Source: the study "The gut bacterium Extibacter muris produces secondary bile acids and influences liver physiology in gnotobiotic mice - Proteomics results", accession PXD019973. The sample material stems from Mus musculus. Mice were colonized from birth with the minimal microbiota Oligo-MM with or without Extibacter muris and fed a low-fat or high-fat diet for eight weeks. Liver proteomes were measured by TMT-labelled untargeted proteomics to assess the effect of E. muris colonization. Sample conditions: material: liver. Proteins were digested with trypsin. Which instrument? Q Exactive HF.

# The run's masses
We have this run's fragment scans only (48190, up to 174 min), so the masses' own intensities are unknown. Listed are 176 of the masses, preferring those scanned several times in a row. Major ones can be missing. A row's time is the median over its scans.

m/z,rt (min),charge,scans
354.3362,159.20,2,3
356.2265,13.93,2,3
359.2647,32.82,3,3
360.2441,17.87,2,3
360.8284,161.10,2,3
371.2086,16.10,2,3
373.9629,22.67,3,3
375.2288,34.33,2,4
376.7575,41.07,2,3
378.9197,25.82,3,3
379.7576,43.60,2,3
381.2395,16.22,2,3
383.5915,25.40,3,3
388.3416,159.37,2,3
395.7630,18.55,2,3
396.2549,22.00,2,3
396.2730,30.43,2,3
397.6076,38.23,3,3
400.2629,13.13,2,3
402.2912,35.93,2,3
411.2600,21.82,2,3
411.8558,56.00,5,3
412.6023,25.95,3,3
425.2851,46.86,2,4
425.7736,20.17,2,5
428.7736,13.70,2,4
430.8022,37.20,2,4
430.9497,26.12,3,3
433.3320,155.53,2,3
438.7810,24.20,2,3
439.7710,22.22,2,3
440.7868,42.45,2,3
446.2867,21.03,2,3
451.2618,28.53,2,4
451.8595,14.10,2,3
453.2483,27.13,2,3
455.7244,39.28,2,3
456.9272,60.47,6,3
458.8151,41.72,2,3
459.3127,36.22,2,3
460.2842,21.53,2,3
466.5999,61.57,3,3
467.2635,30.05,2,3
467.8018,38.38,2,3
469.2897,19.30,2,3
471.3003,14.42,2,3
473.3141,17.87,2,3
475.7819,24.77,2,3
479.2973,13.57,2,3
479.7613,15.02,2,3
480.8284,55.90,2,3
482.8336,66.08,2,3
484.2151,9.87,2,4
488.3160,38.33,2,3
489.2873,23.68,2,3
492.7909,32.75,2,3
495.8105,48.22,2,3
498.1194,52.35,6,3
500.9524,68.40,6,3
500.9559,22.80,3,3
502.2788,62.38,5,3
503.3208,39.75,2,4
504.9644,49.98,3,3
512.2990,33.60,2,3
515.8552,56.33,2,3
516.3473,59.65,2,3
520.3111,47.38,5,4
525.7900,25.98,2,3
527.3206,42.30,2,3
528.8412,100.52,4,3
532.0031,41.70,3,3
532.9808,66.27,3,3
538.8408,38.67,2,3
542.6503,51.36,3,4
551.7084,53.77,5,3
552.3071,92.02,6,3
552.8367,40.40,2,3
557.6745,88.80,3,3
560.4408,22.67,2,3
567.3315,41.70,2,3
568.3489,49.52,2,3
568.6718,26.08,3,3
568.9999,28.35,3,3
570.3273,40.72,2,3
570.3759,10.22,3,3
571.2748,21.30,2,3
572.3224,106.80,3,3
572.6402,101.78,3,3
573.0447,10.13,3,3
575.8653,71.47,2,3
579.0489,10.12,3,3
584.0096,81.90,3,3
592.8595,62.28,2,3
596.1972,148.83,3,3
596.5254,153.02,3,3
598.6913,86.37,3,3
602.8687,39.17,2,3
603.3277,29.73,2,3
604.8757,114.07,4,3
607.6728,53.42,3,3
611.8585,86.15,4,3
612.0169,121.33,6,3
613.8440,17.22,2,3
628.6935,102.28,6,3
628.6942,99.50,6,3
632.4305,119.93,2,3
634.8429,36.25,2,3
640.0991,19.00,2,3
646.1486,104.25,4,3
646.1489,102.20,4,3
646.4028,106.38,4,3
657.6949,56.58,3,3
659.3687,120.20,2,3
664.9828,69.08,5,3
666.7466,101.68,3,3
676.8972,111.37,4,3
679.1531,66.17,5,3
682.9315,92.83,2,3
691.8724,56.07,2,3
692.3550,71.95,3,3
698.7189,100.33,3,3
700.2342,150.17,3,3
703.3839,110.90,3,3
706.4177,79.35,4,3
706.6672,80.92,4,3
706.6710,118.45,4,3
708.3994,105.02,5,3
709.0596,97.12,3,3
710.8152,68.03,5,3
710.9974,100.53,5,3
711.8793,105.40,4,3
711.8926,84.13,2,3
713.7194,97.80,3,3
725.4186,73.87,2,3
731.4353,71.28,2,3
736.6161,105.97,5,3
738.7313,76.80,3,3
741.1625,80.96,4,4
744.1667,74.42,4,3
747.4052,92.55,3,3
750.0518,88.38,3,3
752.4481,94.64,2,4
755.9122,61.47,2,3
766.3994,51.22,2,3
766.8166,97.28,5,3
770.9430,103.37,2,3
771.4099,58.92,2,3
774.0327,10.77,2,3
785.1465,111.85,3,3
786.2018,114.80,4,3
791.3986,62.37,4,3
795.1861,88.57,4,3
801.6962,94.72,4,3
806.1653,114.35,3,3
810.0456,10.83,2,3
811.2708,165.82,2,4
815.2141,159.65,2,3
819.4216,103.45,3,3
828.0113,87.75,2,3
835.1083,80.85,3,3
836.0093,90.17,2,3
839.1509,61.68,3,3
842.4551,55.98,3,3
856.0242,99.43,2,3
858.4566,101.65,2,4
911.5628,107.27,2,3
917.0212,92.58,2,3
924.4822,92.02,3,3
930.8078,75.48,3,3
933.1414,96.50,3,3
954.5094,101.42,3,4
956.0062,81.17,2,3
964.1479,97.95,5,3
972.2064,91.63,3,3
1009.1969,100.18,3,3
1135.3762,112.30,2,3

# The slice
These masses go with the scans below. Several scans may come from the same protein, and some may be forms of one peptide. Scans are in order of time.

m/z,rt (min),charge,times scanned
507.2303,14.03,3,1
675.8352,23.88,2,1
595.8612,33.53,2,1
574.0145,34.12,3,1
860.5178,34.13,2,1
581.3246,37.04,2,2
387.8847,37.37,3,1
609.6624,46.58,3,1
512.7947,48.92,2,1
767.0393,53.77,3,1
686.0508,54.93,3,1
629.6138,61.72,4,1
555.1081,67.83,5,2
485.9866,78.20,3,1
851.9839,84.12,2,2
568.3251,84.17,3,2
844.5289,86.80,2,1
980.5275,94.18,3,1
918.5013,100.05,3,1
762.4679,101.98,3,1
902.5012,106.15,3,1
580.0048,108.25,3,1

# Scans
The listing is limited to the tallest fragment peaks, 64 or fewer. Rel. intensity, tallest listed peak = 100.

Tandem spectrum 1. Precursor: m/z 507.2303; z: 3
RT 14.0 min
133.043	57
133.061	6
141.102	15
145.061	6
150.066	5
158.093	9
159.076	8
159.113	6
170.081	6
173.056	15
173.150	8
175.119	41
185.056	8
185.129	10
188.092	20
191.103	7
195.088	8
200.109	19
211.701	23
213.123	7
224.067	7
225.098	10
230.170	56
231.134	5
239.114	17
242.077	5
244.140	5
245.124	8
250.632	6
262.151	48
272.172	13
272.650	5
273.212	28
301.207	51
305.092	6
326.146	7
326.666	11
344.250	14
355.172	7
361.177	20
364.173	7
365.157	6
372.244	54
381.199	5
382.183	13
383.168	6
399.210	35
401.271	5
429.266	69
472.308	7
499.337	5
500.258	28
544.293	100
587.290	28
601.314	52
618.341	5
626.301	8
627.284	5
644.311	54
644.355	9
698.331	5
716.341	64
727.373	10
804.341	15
Peak annotations:
y1 175.119
y2 262.151
y3 399.210
y3++ 200.109
y4 500.258
y4++ 250.632
y5 587.290
y6 644.311
y7 804.341
b1 301.207
b2 372.244
b3 429.266
b4 544.293
b5 601.314
b6 716.341
y1-NH3 158.093
y2-H2O 244.140
y2-NH3 245.124
y3-H2O 381.199
y3-NH3 382.183
y3-H2O++ 191.103
y6-H2O 626.301
y6-NH3 627.284
b6-H2O 698.331
a1 273.212
a2 344.250
a3 401.271
int GS 145.061
int GD 173.056
int HS 225.098
int TH 239.114
int C[Carbamidomethyl]GS 305.092
int STH 326.146
int GSTH 383.168
Imm-C(cam) 133.043
intact tag 230.170
Top candidate: [TMT6plex]-AAGDGDC[Carbamidomethyl]GSTHSR
ID confidence: 99%
From: Triokinase/FMN cyclase (Tkfc, Q8VC30)

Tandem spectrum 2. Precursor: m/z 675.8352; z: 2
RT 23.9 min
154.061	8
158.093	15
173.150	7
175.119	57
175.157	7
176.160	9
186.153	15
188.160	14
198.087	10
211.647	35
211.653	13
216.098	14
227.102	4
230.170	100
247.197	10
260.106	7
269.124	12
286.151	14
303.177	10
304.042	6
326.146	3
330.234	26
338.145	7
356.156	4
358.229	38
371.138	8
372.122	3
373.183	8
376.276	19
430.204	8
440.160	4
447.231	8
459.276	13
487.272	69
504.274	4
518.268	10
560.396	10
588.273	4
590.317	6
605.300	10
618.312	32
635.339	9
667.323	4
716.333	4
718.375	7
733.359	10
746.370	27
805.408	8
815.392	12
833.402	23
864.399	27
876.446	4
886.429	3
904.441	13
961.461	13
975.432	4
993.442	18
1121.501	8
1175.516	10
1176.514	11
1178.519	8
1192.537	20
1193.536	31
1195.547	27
Peak annotations:
y1 175.119
y2 303.177
y4 447.231
y5 518.268
y6 605.300
y7 733.359
y8 864.399
y9 993.442
b1 358.229
b2 487.272
b3 618.312
b4 746.370
b5 833.402
b6 904.441
b7 961.461
y1-NH3 158.093
y2-NH3 286.151
y3-NH3 373.183
y4-NH3 430.204
y6-NH3 588.273
y7-NH3 716.333
y9-H2O 975.432
b5-H2O 815.392
b6-H2O 886.429
a1 330.234
a2 459.276
a3 590.317
a4 718.375
a5 805.408
a6 876.446
prec-NH3++ 667.323
int QS-H2O 198.087
int QS 216.098
int MQ 260.106
intact tag 230.170
Top candidate: [TMT6plex]-QEMQSAGSQR
ID confidence: 99%
From: Heterogeneous nuclear ribonucleoprotein A3 (Hnrnpa3, Q8BG05)

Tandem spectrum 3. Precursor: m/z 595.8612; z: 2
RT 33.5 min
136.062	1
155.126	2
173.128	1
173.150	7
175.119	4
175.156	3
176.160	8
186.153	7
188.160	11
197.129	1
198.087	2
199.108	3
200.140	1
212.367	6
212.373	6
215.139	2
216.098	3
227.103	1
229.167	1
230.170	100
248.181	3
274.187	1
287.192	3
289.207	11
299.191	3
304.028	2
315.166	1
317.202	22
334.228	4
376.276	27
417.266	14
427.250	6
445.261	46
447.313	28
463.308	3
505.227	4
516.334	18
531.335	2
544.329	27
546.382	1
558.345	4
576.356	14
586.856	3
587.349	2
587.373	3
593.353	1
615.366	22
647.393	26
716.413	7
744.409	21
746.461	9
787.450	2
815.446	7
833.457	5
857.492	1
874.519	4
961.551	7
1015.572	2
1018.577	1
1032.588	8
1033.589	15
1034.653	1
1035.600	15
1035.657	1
Peak annotations:
y1 376.276
y2 447.313
y3 576.356
y4 647.393
y5 746.461
y6 874.519
b1 317.202
b2 445.261
b3 544.329
b4 615.366
b5 744.409
b6 815.446
y3-H2O 558.345
y6-NH3 857.492
b2-H2O 427.250
a1 289.207
a2 417.266
a3 516.334
a4 587.373
a5 716.413
a6 787.450
prec-H2O++ 586.856
prec-NH3++ 587.349
intact tag 230.170
Top candidate: [TMT6plex]-SQVAEAK[TMT6plex]
ID confidence: 99%
From: Melanoma inhibitory activity protein 2 (Mia2, Q91ZV0)

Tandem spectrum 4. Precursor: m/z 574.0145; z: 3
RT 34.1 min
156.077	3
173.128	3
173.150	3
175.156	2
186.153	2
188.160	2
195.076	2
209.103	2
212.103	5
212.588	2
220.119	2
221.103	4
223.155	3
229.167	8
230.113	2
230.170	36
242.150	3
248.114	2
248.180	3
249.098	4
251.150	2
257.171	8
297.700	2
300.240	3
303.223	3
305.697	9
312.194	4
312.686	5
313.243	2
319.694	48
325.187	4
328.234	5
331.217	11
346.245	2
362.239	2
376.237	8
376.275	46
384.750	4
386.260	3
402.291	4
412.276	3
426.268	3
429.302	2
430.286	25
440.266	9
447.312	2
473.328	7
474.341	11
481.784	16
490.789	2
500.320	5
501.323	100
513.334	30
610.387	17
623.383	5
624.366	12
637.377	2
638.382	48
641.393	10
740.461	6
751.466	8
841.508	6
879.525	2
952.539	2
Peak annotations:
y1 376.275
y2 513.334
y2++ 257.171
y3 641.393
y4 740.461
y5 841.508
b1 331.217
b2 430.286
b3 501.323
b4 638.382
b4++ 319.694
b5 751.466
b5++ 376.237
b6 879.525
b6++ 440.266
b7++ 490.789
y3-H2O 623.383
y3-NH3 624.366
y3-NH3++ 312.686
y6-NH3 952.539
b2-H2O 412.276
b7-H2O++ 481.784
a1 303.223
a2 402.291
a3 473.328
a4 610.387
int AH 209.103
int QT-H2O 212.103
int HI-CO 223.155
int QT 230.113
int IQ 242.150
int HI 251.150
intact tag 230.170
Top candidate: [TMT6plex]-TVAHIQTVQHK[TMT6plex]
ID confidence: 99%
From: Long-chain specific acyl-CoA dehydrogenase, mitochondrial (Acadl, P51174)

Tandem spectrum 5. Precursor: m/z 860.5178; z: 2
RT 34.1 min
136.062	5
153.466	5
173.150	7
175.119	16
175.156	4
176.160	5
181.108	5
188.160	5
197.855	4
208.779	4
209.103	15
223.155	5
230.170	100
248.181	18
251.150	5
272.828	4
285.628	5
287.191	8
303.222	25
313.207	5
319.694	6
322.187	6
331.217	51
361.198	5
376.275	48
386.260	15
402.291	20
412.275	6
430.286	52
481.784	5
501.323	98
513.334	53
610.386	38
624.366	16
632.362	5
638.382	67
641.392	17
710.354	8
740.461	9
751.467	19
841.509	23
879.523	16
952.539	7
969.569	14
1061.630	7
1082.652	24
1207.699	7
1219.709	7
Same neutral mass as scan 4, at another charge and at about the same time. Shared peaks include scan 4's b4, b5, b6, y1, y2, y3, y4 and y5.
Peak annotations:
y1 376.275
y2 513.334
y3 641.392
y4 740.461
y5 841.509
y6 969.569
y7 1082.652
y8 1219.709
b1 331.217
b2 430.286
b3 501.323
b4 638.382
b5 751.467
b6 879.523
b9 1207.699
y3-NH3 624.366
y6-NH3 952.539
b2-H2O 412.275
b7-H2O++ 481.784
b8-H2O 1061.630
a1 303.222
a2 402.291
a4 610.386
int AH-CO 181.108
int AH 209.103
int HI-CO 223.155
int HI 251.150
int AHI 322.187
intact tag 230.170
Top candidate: [TMT6plex]-TVAHIQTVQHK[TMT6plex]
ID confidence: 99%
From: Long-chain specific acyl-CoA dehydrogenase, mitochondrial (Acadl, P51174)

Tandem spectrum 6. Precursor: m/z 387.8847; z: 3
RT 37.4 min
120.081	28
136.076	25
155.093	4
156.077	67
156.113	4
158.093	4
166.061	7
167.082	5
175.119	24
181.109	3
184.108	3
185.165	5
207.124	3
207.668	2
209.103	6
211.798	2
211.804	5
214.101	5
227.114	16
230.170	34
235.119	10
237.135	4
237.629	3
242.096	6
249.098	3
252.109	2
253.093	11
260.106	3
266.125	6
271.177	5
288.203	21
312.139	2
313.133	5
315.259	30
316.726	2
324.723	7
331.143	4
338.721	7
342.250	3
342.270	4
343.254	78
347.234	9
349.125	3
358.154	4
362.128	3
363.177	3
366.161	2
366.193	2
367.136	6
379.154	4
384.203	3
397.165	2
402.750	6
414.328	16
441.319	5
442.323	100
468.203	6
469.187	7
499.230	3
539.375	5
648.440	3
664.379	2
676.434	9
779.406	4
Peak annotations:
y1 156.077
y2 227.114
y3 358.154
y5++ 312.139
b1 343.254
b2 442.323
b3 539.375
b4 676.434
b4++ 338.721
b5++ 402.750
y2-H2O 209.103
y4-H2O 468.203
y4-NH3 469.187
a1 315.259
a2 414.328
a4 648.440
int PH-CO 207.124
int PH 235.119
int QM 260.106
int HQ 266.125
int QMA 331.143
int PHQ 363.177
int HQM 397.165
intact tag 230.170
Top candidate: [TMT6plex]-LVPHQMAH
ID confidence: 99%
From: Cytochrome c oxidase subunit 5B, mitochondrial (Cox5b, P19536)

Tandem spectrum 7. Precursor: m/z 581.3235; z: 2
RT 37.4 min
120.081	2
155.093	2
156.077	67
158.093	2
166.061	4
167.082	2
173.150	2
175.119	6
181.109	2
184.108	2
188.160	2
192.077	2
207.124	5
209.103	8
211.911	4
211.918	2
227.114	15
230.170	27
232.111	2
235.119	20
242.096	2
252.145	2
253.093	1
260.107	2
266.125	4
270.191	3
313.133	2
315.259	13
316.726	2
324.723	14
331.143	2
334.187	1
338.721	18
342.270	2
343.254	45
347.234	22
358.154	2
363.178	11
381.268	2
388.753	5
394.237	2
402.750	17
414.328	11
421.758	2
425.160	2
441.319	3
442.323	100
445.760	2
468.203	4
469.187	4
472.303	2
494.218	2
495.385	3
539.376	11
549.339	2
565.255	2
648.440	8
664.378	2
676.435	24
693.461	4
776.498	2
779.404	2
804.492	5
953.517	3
Same neutral mass as scan 6, at another charge and at about the same time. The peaks in common include that scan's b2, b3, b4, b4++, b5++, y1, y2 and y3.
Peak annotations:
y1 156.077
y2 227.114
y3 358.154
b1 343.254
b2 442.323
b3 539.376
b4 676.435
b4++ 338.721
b5 804.492
b5++ 402.750
y2-H2O 209.103
y4-H2O 468.203
y4-NH3 469.187
b5-NH3++ 394.237
a1 315.259
a2 414.328
a4 648.440
a5 776.498
int PH-CO 207.124
int QM-CO 232.111
int PH 235.119
int QM 260.107
int HQ 266.125
int QMA 331.143
int VPH 334.187
int PHQ 363.178
int PHQM 494.218
int PHQMA 565.255
intact tag 230.170
Top candidate: [TMT6plex]-LVPHQMAH
ID confidence: 99%
From: Cytochrome c oxidase subunit 5B, mitochondrial (Cox5b, P19536)

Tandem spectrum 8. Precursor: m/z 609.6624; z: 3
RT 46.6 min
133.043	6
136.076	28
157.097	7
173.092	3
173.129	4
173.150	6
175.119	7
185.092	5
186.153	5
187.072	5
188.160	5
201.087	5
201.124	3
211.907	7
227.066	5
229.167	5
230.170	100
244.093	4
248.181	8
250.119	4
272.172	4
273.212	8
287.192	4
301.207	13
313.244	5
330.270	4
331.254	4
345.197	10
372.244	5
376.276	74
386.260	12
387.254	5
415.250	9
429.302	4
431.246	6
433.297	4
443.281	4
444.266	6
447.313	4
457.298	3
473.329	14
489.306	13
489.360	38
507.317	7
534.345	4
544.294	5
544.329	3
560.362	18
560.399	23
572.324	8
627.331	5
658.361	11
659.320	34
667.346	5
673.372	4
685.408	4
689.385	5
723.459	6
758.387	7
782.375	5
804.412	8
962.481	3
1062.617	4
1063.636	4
Peak annotations:
y1 376.276
y2 489.360
y3 560.399
y4 723.459
b2 489.306
b4 689.385
b4++ 345.197
b5 804.412
int K[TMT6plex]AED 673.372
Imm-Y 136.076
intact tag 230.170
Top candidate: MK[TMT6plex]AEDGENYAIK[TMT6plex]
ID confidence: 99%
From: Tubulin-specific chaperone A (Tbca, P48428)

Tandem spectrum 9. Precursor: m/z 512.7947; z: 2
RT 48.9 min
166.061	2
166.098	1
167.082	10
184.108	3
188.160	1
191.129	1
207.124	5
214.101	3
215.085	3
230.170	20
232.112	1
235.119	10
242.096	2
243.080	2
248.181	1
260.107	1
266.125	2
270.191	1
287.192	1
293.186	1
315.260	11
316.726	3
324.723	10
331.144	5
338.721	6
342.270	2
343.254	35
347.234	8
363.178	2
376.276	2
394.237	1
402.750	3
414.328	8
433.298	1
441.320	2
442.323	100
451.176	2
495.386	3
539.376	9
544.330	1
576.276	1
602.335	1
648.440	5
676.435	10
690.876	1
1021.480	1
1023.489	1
Compared with scan 6, the neutral mass is about 137.06 Da lighter. The peaks in common include scan 6's b1, b2, b3, b4, b4++ and b5++.
Peak annotations:
b1 343.254
b2 442.323
b3 539.376
b4 676.435
b4++ 338.721
b5++ 402.750
y3-H2O 331.144
b5-NH3++ 394.237
a1 315.260
a2 414.328
a4 648.440
int PH-CO 207.124
int QM-CO 232.112
int PH 235.119
int QM 260.107
int HQ 266.125
int PHQ 363.178
intact tag 230.170
Top candidate: [TMT6plex]-LVPHQMA
ID confidence: 85%
From: Cytochrome c oxidase subunit 5B, mitochondrial (Cox5b, P19536)

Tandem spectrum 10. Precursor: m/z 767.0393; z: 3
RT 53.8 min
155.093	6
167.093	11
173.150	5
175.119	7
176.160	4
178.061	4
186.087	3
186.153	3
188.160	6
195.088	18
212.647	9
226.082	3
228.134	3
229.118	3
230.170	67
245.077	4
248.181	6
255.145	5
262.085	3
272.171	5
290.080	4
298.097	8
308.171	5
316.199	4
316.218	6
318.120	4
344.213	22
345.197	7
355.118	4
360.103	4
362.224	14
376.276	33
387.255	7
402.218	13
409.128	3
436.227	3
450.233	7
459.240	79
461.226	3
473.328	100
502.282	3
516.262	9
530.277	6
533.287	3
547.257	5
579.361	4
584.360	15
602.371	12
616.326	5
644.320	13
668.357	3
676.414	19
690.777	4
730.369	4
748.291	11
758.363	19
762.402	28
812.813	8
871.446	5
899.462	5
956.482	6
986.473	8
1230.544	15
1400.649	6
Peak annotations:
y1 376.276
y2 473.328
y3 602.371
y4 762.402
y5 899.462
y5++ 450.233
y6 956.482
b1 344.213
b2 459.240
b3 516.262
b4 644.320
b5 758.363
b6 871.446
b7 986.473
b9 1230.544
b11 1400.649
y3-H2O 584.360
a1 316.218
a4 616.326
a5 730.369
int GH-CO 167.093
int GQ 186.087
int GH 195.088
int NL 228.134
int LD 229.118
int DE 245.077
int C[Carbamidomethyl]E-CO 262.085
int C[Carbamidomethyl]E 290.080
int HC[Carbamidomethyl] 298.097
int LGH 308.171
int GHC[Carbamidomethyl] 355.118
int DED 360.103
intact tag 230.170
Top candidate: [TMT6plex]-NN[Deamidated]GQNLDEDLGHC[Carbamidomethyl]EPK[TMT6plex]
ID confidence: 90%
Competing matches: [TMT6plex]-N[Deamidated]NGQNLDEDLGHC[Carbamidomethyl]EPK[TMT6plex] (confidence 5%)
From: GrpE protein homolog 1, mitochondrial (Grpel1, Q99LP6)

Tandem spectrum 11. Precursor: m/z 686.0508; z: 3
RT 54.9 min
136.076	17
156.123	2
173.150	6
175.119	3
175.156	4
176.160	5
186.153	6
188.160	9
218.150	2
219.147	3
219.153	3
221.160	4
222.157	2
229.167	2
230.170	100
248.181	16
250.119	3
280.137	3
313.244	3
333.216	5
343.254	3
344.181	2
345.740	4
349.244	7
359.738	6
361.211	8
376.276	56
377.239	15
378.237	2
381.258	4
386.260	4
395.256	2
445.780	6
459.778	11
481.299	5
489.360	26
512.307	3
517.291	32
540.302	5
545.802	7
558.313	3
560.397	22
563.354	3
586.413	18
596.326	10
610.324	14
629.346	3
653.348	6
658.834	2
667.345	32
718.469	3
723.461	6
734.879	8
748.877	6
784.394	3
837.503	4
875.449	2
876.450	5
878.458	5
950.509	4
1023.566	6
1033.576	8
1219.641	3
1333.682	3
Relative to scan 8, the neutral mass is about 229.17 Da heavier. The peaks in common include scan 8's y1, y2, y3 and y4. Shifted by that mass, divided by the ion's charge: scan 8's b2 to 718.469, b4++ to 459.778, b5 to 1033.576.
Peak annotations:
y1 376.276
y2 489.360
y3 560.397
y4 723.461
y5 837.503
y7 1023.566
b1 361.211
b2 718.469
b2++ 359.738
b3++ 395.256
b4++ 459.778
b5 1033.576
b5++ 517.291
b6++ 545.802
b7 1219.641
b7++ 610.324
b8 1333.682
b8++ 667.345
b9++ 748.877
b10++ 784.394
b8-NH3++ 658.834
a1 333.216
Imm-Y 136.076
intact tag 230.170
Top candidate: [TMT6plex]-MK[TMT6plex]AEDGENYAIK[TMT6plex]
ID confidence: 99%
From: Tubulin-specific chaperone A (Tbca, P48428)

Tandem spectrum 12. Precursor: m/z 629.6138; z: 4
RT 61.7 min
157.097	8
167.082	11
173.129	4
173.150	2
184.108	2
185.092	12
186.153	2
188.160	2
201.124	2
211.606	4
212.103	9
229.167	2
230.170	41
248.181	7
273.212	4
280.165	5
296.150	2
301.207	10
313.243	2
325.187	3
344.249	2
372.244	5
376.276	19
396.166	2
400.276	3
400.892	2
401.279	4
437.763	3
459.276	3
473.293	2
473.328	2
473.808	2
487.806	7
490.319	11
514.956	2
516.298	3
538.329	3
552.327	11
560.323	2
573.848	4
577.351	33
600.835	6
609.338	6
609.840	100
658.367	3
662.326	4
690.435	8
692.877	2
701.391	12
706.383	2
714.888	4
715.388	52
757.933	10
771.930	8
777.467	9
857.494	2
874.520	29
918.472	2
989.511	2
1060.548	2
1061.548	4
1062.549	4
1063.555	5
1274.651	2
Peak annotations:
y1 376.276
y2 490.319
y3 577.351
y4 690.435
y5 777.467
y6 874.520
y6++ 437.763
b1 301.207
b2 372.244
b3 459.276
b4 516.298
b6++ 487.806
b7++ 552.327
b8++ 609.840
b9++ 658.367
b10++ 715.388
b11++ 771.930
y2-NH3 473.293
y3-NH3 560.323
y6-NH3 857.494
b8-H2O++ 600.835
b10-H2O++ 706.383
a1 273.212
a2 344.249
int PS-CO 157.097
int PS-H2O 167.082
int SI-CO 173.129
int PN-CO 184.108
int PS 185.092
int SI 201.124
int PN 212.103
int PNL 325.187
intact tag 230.170
Top candidate: [TMT6plex]-AASGTK[TMT6plex]EDPNLVPSISNK[TMT6plex]
ID confidence: 99%
From: Cytochrome c oxidase subunit 5B, mitochondrial (Cox5b, P19536)

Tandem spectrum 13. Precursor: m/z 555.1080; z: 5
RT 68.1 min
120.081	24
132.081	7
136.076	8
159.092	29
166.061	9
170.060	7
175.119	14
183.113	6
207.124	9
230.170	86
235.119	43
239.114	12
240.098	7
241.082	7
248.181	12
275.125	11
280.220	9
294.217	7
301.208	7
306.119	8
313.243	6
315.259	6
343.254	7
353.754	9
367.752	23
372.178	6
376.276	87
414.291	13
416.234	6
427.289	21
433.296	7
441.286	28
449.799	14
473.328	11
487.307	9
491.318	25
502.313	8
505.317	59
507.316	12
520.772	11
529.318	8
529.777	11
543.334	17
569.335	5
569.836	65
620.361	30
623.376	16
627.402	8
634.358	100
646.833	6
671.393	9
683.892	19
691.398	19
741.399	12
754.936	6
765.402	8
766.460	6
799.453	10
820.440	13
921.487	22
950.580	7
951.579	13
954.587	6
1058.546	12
Peak annotations:
y1 376.276
y2 505.317
y3 691.398
y4 820.440
y5 921.487
y6 1058.546
y6++ 529.777
y8++ 646.833
b1++ 294.217
b2++ 367.752
b3++ 441.286
b5++ 569.836
b6++ 634.358
b7++ 683.892
y2-H2O 487.307
y6-H2O++ 520.772
int PH-CO 207.124
int PH 235.119
int HT 239.114
int HH 275.125
int PHH 372.178
Imm-F 120.081
Imm-W 159.092
intact tag 230.170
Top candidate: [TMT6plex]-K[TMT6plex]FFQEEVIPHHTEWEK[TMT6plex]
ID confidence: 99%
From: Long-chain specific acyl-CoA dehydrogenase, mitochondrial (Acadl, P51174)

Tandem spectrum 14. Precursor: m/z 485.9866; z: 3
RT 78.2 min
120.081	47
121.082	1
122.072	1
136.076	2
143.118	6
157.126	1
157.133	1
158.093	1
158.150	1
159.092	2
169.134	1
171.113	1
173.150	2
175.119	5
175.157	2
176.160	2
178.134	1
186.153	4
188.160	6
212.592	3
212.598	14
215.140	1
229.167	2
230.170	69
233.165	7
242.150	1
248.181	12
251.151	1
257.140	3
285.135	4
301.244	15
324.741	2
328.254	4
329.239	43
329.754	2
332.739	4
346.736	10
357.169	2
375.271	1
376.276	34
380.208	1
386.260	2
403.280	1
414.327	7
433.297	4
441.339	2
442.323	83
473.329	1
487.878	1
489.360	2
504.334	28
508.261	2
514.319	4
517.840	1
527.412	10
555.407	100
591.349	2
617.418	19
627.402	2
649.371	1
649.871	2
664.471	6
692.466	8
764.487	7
Peak annotations:
y1 376.276
y2 504.334
y3 617.418
y4 764.487
b1 329.239
b2 442.323
b3 555.407
b4 692.466
b4++ 346.736
a1 301.244
a2 414.327
a3 527.412
a4 664.471
int IQ 242.150
int LH 251.151
int HF-CO 257.140
int HF 285.135
Imm-F 120.081
intact tag 230.170
Top candidate: [TMT6plex]-VLLHFIQK[TMT6plex]
ID confidence: 99%
From: Prostamide/prostaglandin F synthase (Prxl2b, Q9DB60)

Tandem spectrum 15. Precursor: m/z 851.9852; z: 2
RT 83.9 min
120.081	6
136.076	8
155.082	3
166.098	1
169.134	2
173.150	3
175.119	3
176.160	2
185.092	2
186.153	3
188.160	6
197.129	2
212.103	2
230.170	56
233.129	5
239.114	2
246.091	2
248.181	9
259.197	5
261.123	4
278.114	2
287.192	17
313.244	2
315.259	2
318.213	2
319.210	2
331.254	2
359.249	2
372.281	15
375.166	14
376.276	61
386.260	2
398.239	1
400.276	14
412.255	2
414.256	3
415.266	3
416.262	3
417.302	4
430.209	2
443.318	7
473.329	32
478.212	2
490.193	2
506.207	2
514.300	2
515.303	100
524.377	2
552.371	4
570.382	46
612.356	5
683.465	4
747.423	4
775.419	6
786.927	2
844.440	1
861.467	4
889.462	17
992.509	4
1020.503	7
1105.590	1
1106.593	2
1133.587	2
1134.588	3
Peak annotations:
y1 376.276
y2 473.329
y3 570.382
y4 683.465
b1 287.192
b2 400.276
b3 515.303
b4 612.356
b5 775.419
b6 889.462
b7 1020.503
b8 1133.587
y1-NH3 359.249
y3-H2O 552.371
a1 259.197
a2 372.281
a5 747.423
a6 861.467
a7 992.509
a8 1105.590
int PY-CO 233.129
int NM 246.091
int PY 261.123
int YN 278.114
int PYN 375.166
int DPYN 490.193
int PYNM 506.207
Imm-Y 136.076
intact tag 230.170
a8 13C 1106.593
b8 13C 1134.588
Top candidate: [TMT6plex]-GLDPYNMLPPK[TMT6plex]
ID confidence: 99%
From: Cytochrome c oxidase subunit 5B, mitochondrial (Cox5b, P19536)

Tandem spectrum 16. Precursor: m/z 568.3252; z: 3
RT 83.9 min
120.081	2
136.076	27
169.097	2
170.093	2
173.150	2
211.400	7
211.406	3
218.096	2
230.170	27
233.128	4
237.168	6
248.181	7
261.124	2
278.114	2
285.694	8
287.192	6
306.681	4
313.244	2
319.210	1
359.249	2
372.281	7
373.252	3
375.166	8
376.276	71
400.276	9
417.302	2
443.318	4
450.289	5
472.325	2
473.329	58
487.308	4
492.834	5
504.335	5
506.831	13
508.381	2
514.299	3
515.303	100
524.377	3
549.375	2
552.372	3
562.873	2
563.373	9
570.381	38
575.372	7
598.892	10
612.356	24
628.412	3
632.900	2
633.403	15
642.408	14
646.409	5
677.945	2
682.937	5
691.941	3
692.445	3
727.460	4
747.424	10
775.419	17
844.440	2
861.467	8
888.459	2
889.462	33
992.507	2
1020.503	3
Same neutral mass as scan 15, in a different charge state and at about the same time. Recurring here: scan 15's b3, b4, b5, b6, b7, y1, y2 and y3.
Peak annotations:
y1 376.276
y2 473.329
y2++ 237.168
y3 570.381
y3++ 285.694
b1 287.192
b2 400.276
b3 515.303
b4 612.356
b5 775.419
b6 889.462
b7 1020.503
y1-NH3 359.249
y3-H2O 552.372
a2 372.281
a3 487.308
a5 747.424
a6 861.467
a7 992.507
int PY-CO 233.128
int PY 261.124
int YN 278.114
int PYN 375.166
Imm-Y 136.076
intact tag 230.170
Top candidate: [TMT6plex]-GLDPYNMLPPK[TMT6plex]
ID confidence: 99%
From: Cytochrome c oxidase subunit 5B, mitochondrial (Cox5b, P19536)

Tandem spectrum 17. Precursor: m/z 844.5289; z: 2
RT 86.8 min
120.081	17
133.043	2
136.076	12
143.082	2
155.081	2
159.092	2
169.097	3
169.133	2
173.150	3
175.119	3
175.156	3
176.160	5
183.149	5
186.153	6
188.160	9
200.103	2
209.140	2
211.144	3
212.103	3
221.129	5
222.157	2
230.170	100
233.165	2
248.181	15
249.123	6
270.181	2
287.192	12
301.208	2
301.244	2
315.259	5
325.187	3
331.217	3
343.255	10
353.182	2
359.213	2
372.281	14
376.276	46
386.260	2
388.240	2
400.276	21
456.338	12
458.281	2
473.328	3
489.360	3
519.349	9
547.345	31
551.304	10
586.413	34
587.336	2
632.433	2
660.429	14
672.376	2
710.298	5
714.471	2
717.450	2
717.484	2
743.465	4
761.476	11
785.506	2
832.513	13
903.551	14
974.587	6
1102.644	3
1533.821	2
Peak annotations:
y1 376.276
y2 489.360
y3 586.413
y4 714.471
y5 785.506
b1 287.192
b2 400.276
b3 547.345
b4 660.429
b5 761.476
b6 832.513
b7 903.551
b8 974.587
b9 1102.644
b5-H2O 743.465
a2 372.281
a3 519.349
a4 632.433
int AA 143.082
int PL-CO 183.149
int AQ 200.103
int PL 211.144
Imm-F 120.081
intact tag 230.170
Top candidate: [TMT6plex]-GLFLTAAAQPLK[TMT6plex]
ID confidence: 99%
From: Triokinase/FMN cyclase (Tkfc, Q8VC30)

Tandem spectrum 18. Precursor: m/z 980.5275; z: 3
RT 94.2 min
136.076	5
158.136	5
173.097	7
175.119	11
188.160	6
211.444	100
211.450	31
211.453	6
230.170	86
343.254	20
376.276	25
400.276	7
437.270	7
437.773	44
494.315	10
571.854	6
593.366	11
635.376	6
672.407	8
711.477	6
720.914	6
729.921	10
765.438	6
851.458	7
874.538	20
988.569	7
Peak annotations:
y1 376.276
y3 635.376
b4 874.538
b4++ 437.773
b5++ 494.315
b7++ 593.366
b9++ 729.921
b10++ 765.438
b9-H2O++ 720.914
intact tag 230.170
Top candidate: [TMT6plex]-AK[TMT6plex]TDLPTWSAAMDAGLESMQK[TMT6plex] with an M+1 precursor
ID confidence: 90%
From: Triokinase/FMN cyclase (Tkfc, Q8VC30)

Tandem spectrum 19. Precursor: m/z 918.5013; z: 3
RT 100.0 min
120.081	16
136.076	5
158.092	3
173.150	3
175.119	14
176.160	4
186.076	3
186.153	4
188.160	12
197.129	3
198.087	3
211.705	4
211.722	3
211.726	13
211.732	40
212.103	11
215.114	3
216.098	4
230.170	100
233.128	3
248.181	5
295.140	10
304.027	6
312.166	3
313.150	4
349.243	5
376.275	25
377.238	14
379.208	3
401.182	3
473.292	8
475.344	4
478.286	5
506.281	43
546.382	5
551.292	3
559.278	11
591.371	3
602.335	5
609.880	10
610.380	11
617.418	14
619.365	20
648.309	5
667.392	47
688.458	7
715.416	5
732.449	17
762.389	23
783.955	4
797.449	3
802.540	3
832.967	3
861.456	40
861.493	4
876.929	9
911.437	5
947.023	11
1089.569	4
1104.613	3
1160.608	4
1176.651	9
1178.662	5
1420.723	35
Peak annotations:
y1 175.119
y3 379.208
y5 551.292
y7 762.389
y8 861.456
y10 1089.569
y11 1160.608
y13 1420.723
b1 377.238
b2 506.281
b3 619.365
b4 732.449
b5 861.493
b6++ 609.880
b7++ 667.392
b9++ 797.449
b10++ 832.967
b12++ 947.023
y1-NH3 158.092
y2-NH3 215.114
y6-NH3 648.309
a1 349.243
a2 478.286
a3 591.371
int VP 197.129
int NT-H2O 198.087
int PN 212.103
int NT 216.098
int PNT-H2O 295.140
int PNT 313.150
int K[TMT6plex]D 473.292
int EK[TMT6plex]D 602.335
int LEK[TMT6plex]D 715.416
Imm-F 120.081
Imm-Y 136.076
intact tag 230.170
b6++ 13C 610.380
Top candidate: [TMT6plex]-FELLEK[TMT6plex]DPYALDVPNTAFGR
ID confidence: 99%
From: Melanoma inhibitory activity protein 2 (Mia2, Q91ZV0)

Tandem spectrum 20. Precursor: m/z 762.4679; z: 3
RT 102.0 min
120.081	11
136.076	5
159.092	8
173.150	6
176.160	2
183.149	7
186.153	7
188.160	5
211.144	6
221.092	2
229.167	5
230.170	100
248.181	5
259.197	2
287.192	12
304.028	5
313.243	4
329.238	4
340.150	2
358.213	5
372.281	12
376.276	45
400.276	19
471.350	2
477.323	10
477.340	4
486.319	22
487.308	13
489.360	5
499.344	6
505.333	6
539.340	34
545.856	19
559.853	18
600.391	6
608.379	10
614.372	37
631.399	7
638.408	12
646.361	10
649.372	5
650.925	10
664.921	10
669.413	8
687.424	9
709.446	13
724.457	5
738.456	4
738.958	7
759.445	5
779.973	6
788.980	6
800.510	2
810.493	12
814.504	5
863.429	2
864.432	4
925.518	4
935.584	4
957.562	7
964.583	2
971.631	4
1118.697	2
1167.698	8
Peak annotations:
y1 376.276
y2 539.340
y3 638.408
y4 709.446
y5 810.493
y6 957.562
y8 1167.698
b1 287.192
b2 400.276
b3 499.344
b4 614.372
b5 971.631
b5++ 486.319
b6 1118.697
b6++ 559.853
b7++ 608.379
b8++ 664.921
b9++ 738.456
b10++ 788.980
y9-NH3++ 649.372
b10-H2O++ 779.973
a1 259.197
a2 372.281
a3 471.350
int PL-CO 183.149
int PL 211.144
int FPL 358.213
int K[TMT6plex]F-CO 477.340
int K[TMT6plex]F 505.333
Imm-F 120.081
Imm-Y 136.076
intact tag 230.170
b9++ 13C 738.958
Top candidate: [TMT6plex]-GLVDK[TMT6plex]FPLFTAVYK[TMT6plex]
ID confidence: 99%
From: Glycerol-3-phosphate dehydrogenase [NAD(+)], cytoplasmic (Gpd1, P13707)

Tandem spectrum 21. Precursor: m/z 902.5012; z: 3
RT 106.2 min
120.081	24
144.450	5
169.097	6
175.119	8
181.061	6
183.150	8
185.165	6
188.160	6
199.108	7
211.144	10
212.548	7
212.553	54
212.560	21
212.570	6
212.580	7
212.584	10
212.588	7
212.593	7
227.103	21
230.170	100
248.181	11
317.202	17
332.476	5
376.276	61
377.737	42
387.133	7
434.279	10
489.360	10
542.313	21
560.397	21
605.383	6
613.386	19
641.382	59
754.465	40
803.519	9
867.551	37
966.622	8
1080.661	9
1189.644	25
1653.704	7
Peak annotations:
y1 376.276
y2 489.360
y3 560.397
y6 803.519
y9 1189.644
b1 317.202
b3 542.313
b4 641.382
b5 754.465
b6 867.551
b7 966.622
b8 1080.661
a4 613.386
int PE-CO 199.108
int PE 227.103
int PEC[Carbamidomethyl] 387.133
Imm-F 120.081
intact tag 230.170
Top candidate: [TMT6plex]-SPQVILVNMASFPEC[Carbamidomethyl]TAAAIK[TMT6plex]
ID confidence: 99%
From: Ribosome-recycling factor, mitochondrial (Mrrf, Q9D6S7)

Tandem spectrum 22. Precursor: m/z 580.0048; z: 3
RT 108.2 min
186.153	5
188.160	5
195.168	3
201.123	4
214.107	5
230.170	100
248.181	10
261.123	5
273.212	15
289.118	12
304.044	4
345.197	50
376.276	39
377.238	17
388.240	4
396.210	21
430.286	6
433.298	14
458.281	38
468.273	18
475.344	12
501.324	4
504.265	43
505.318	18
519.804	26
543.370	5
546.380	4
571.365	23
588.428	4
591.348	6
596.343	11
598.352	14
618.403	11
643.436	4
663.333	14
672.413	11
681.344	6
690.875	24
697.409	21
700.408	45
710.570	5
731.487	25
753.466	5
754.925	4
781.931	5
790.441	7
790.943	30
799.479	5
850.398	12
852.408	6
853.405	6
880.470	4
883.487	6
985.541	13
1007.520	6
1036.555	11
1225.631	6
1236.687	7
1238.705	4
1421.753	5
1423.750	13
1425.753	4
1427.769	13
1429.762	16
Peak annotations:
y1 376.276
y2 505.318
y3 618.403
y4 731.487
y7++ 519.804
y10++ 697.409
b1 345.197
b2 458.281
b3 571.365
b4 700.408
b5 799.479
b7 1007.520
a2 430.286
a3 543.370
a4 672.413
intact tag 230.170
Top candidate: [TMT6plex]-DLLEVADILEK[TMT6plex] with a sodium ion in place of a proton (+21.982 Da); the site is not settled
ID confidence: 90%
From: GrpE protein homolog 1, mitochondrial (Grpel1, Q99LP6)

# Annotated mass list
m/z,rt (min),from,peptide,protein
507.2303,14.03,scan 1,[TMT6plex]-AAGDGDC[Carbamidomethyl]GSTHSR,Tkfc
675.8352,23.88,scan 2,[TMT6plex]-QEMQSAGSQR,Hnrnpa3
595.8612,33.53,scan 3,[TMT6plex]-SQVAEAK[TMT6plex],Mia2
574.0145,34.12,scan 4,[TMT6plex]-TVAHIQTVQHK[TMT6plex],Acadl
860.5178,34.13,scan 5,[TMT6plex]-TVAHIQTVQHK[TMT6plex],Acadl
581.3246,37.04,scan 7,[TMT6plex]-LVPHQMAH,Cox5b
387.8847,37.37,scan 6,[TMT6plex]-LVPHQMAH,Cox5b
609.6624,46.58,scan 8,MK[TMT6plex]AEDGENYAIK[TMT6plex],Tbca
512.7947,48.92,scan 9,[TMT6plex]-LVPHQMA,Cox5b
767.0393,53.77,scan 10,[TMT6plex]-NN[Deamidated]GQNLDEDLGHC[Carbamidomethyl]EPK[TMT6plex] (site uncertain),Grpel1
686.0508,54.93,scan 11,[TMT6plex]-MK[TMT6plex]AEDGENYAIK[TMT6plex],Tbca
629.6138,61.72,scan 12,[TMT6plex]-AASGTK[TMT6plex]EDPNLVPSISNK[TMT6plex],Cox5b
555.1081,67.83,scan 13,[TMT6plex]-K[TMT6plex]FFQEEVIPHHTEWEK[TMT6plex],Acadl
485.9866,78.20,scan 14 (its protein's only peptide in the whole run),[TMT6plex]-VLLHFIQK[TMT6plex],Prxl2b (rests on one peptide)
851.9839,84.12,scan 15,[TMT6plex]-GLDPYNMLPPK[TMT6plex],Cox5b
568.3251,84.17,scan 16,[TMT6plex]-GLDPYNMLPPK[TMT6plex],Cox5b
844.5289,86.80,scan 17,[TMT6plex]-GLFLTAAAQPLK[TMT6plex],Tkfc
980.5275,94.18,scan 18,[TMT6plex]-AK[TMT6plex]TDLPTWSAAMDAGLESMQK[TMT6plex] with an M+1 precursor,Tkfc
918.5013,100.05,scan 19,[TMT6plex]-FELLEK[TMT6plex]DPYALDVPNTAFGR,Mia2
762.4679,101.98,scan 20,[TMT6plex]-GLVDK[TMT6plex]FPLFTAVYK[TMT6plex],Gpd1
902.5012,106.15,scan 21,[TMT6plex]-SPQVILVNMASFPEC[Carbamidomethyl]TAAAIK[TMT6plex],Mrrf
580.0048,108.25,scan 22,[TMT6plex]-DLLEVADILEK[TMT6plex] with a sodium ion in place of a proton (+21.982 Da); the site is not settled,Grpel1

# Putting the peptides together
- Scans 1, 17 and 18: 3 peptides of Triokinase/FMN cyclase (Tkfc, Q8VC30). These scans cover residues 398-410 and 452-484 of its 578 residues.
- Scans 3 and 19: 2 peptides of Melanoma inhibitory activity protein 2 (Mia2, Q91ZV0). These scans cover residues 782-788 and 1090-1109 of its 1396 residues.
- Scans 4, 5 and 13: 2 peptides of Long-chain specific acyl-CoA dehydrogenase, mitochondrial (Acadl, P51174). These scans cover residues 66-81 and 323-333 of its 430 residues.
- Scans 6, 7, 9, 12, 15 and 16: 4 peptides of Cytochrome c oxidase subunit 5B, mitochondrial (Cox5b, P19536). These scans cover residues 57-85 and 121-128 of its 128 residues.
- Scans 10 and 22: 2 peptides of GrpE protein homolog 1, mitochondrial (Grpel1, Q99LP6). These scans cover residues 35-50 and 110-120 of its 217 residues.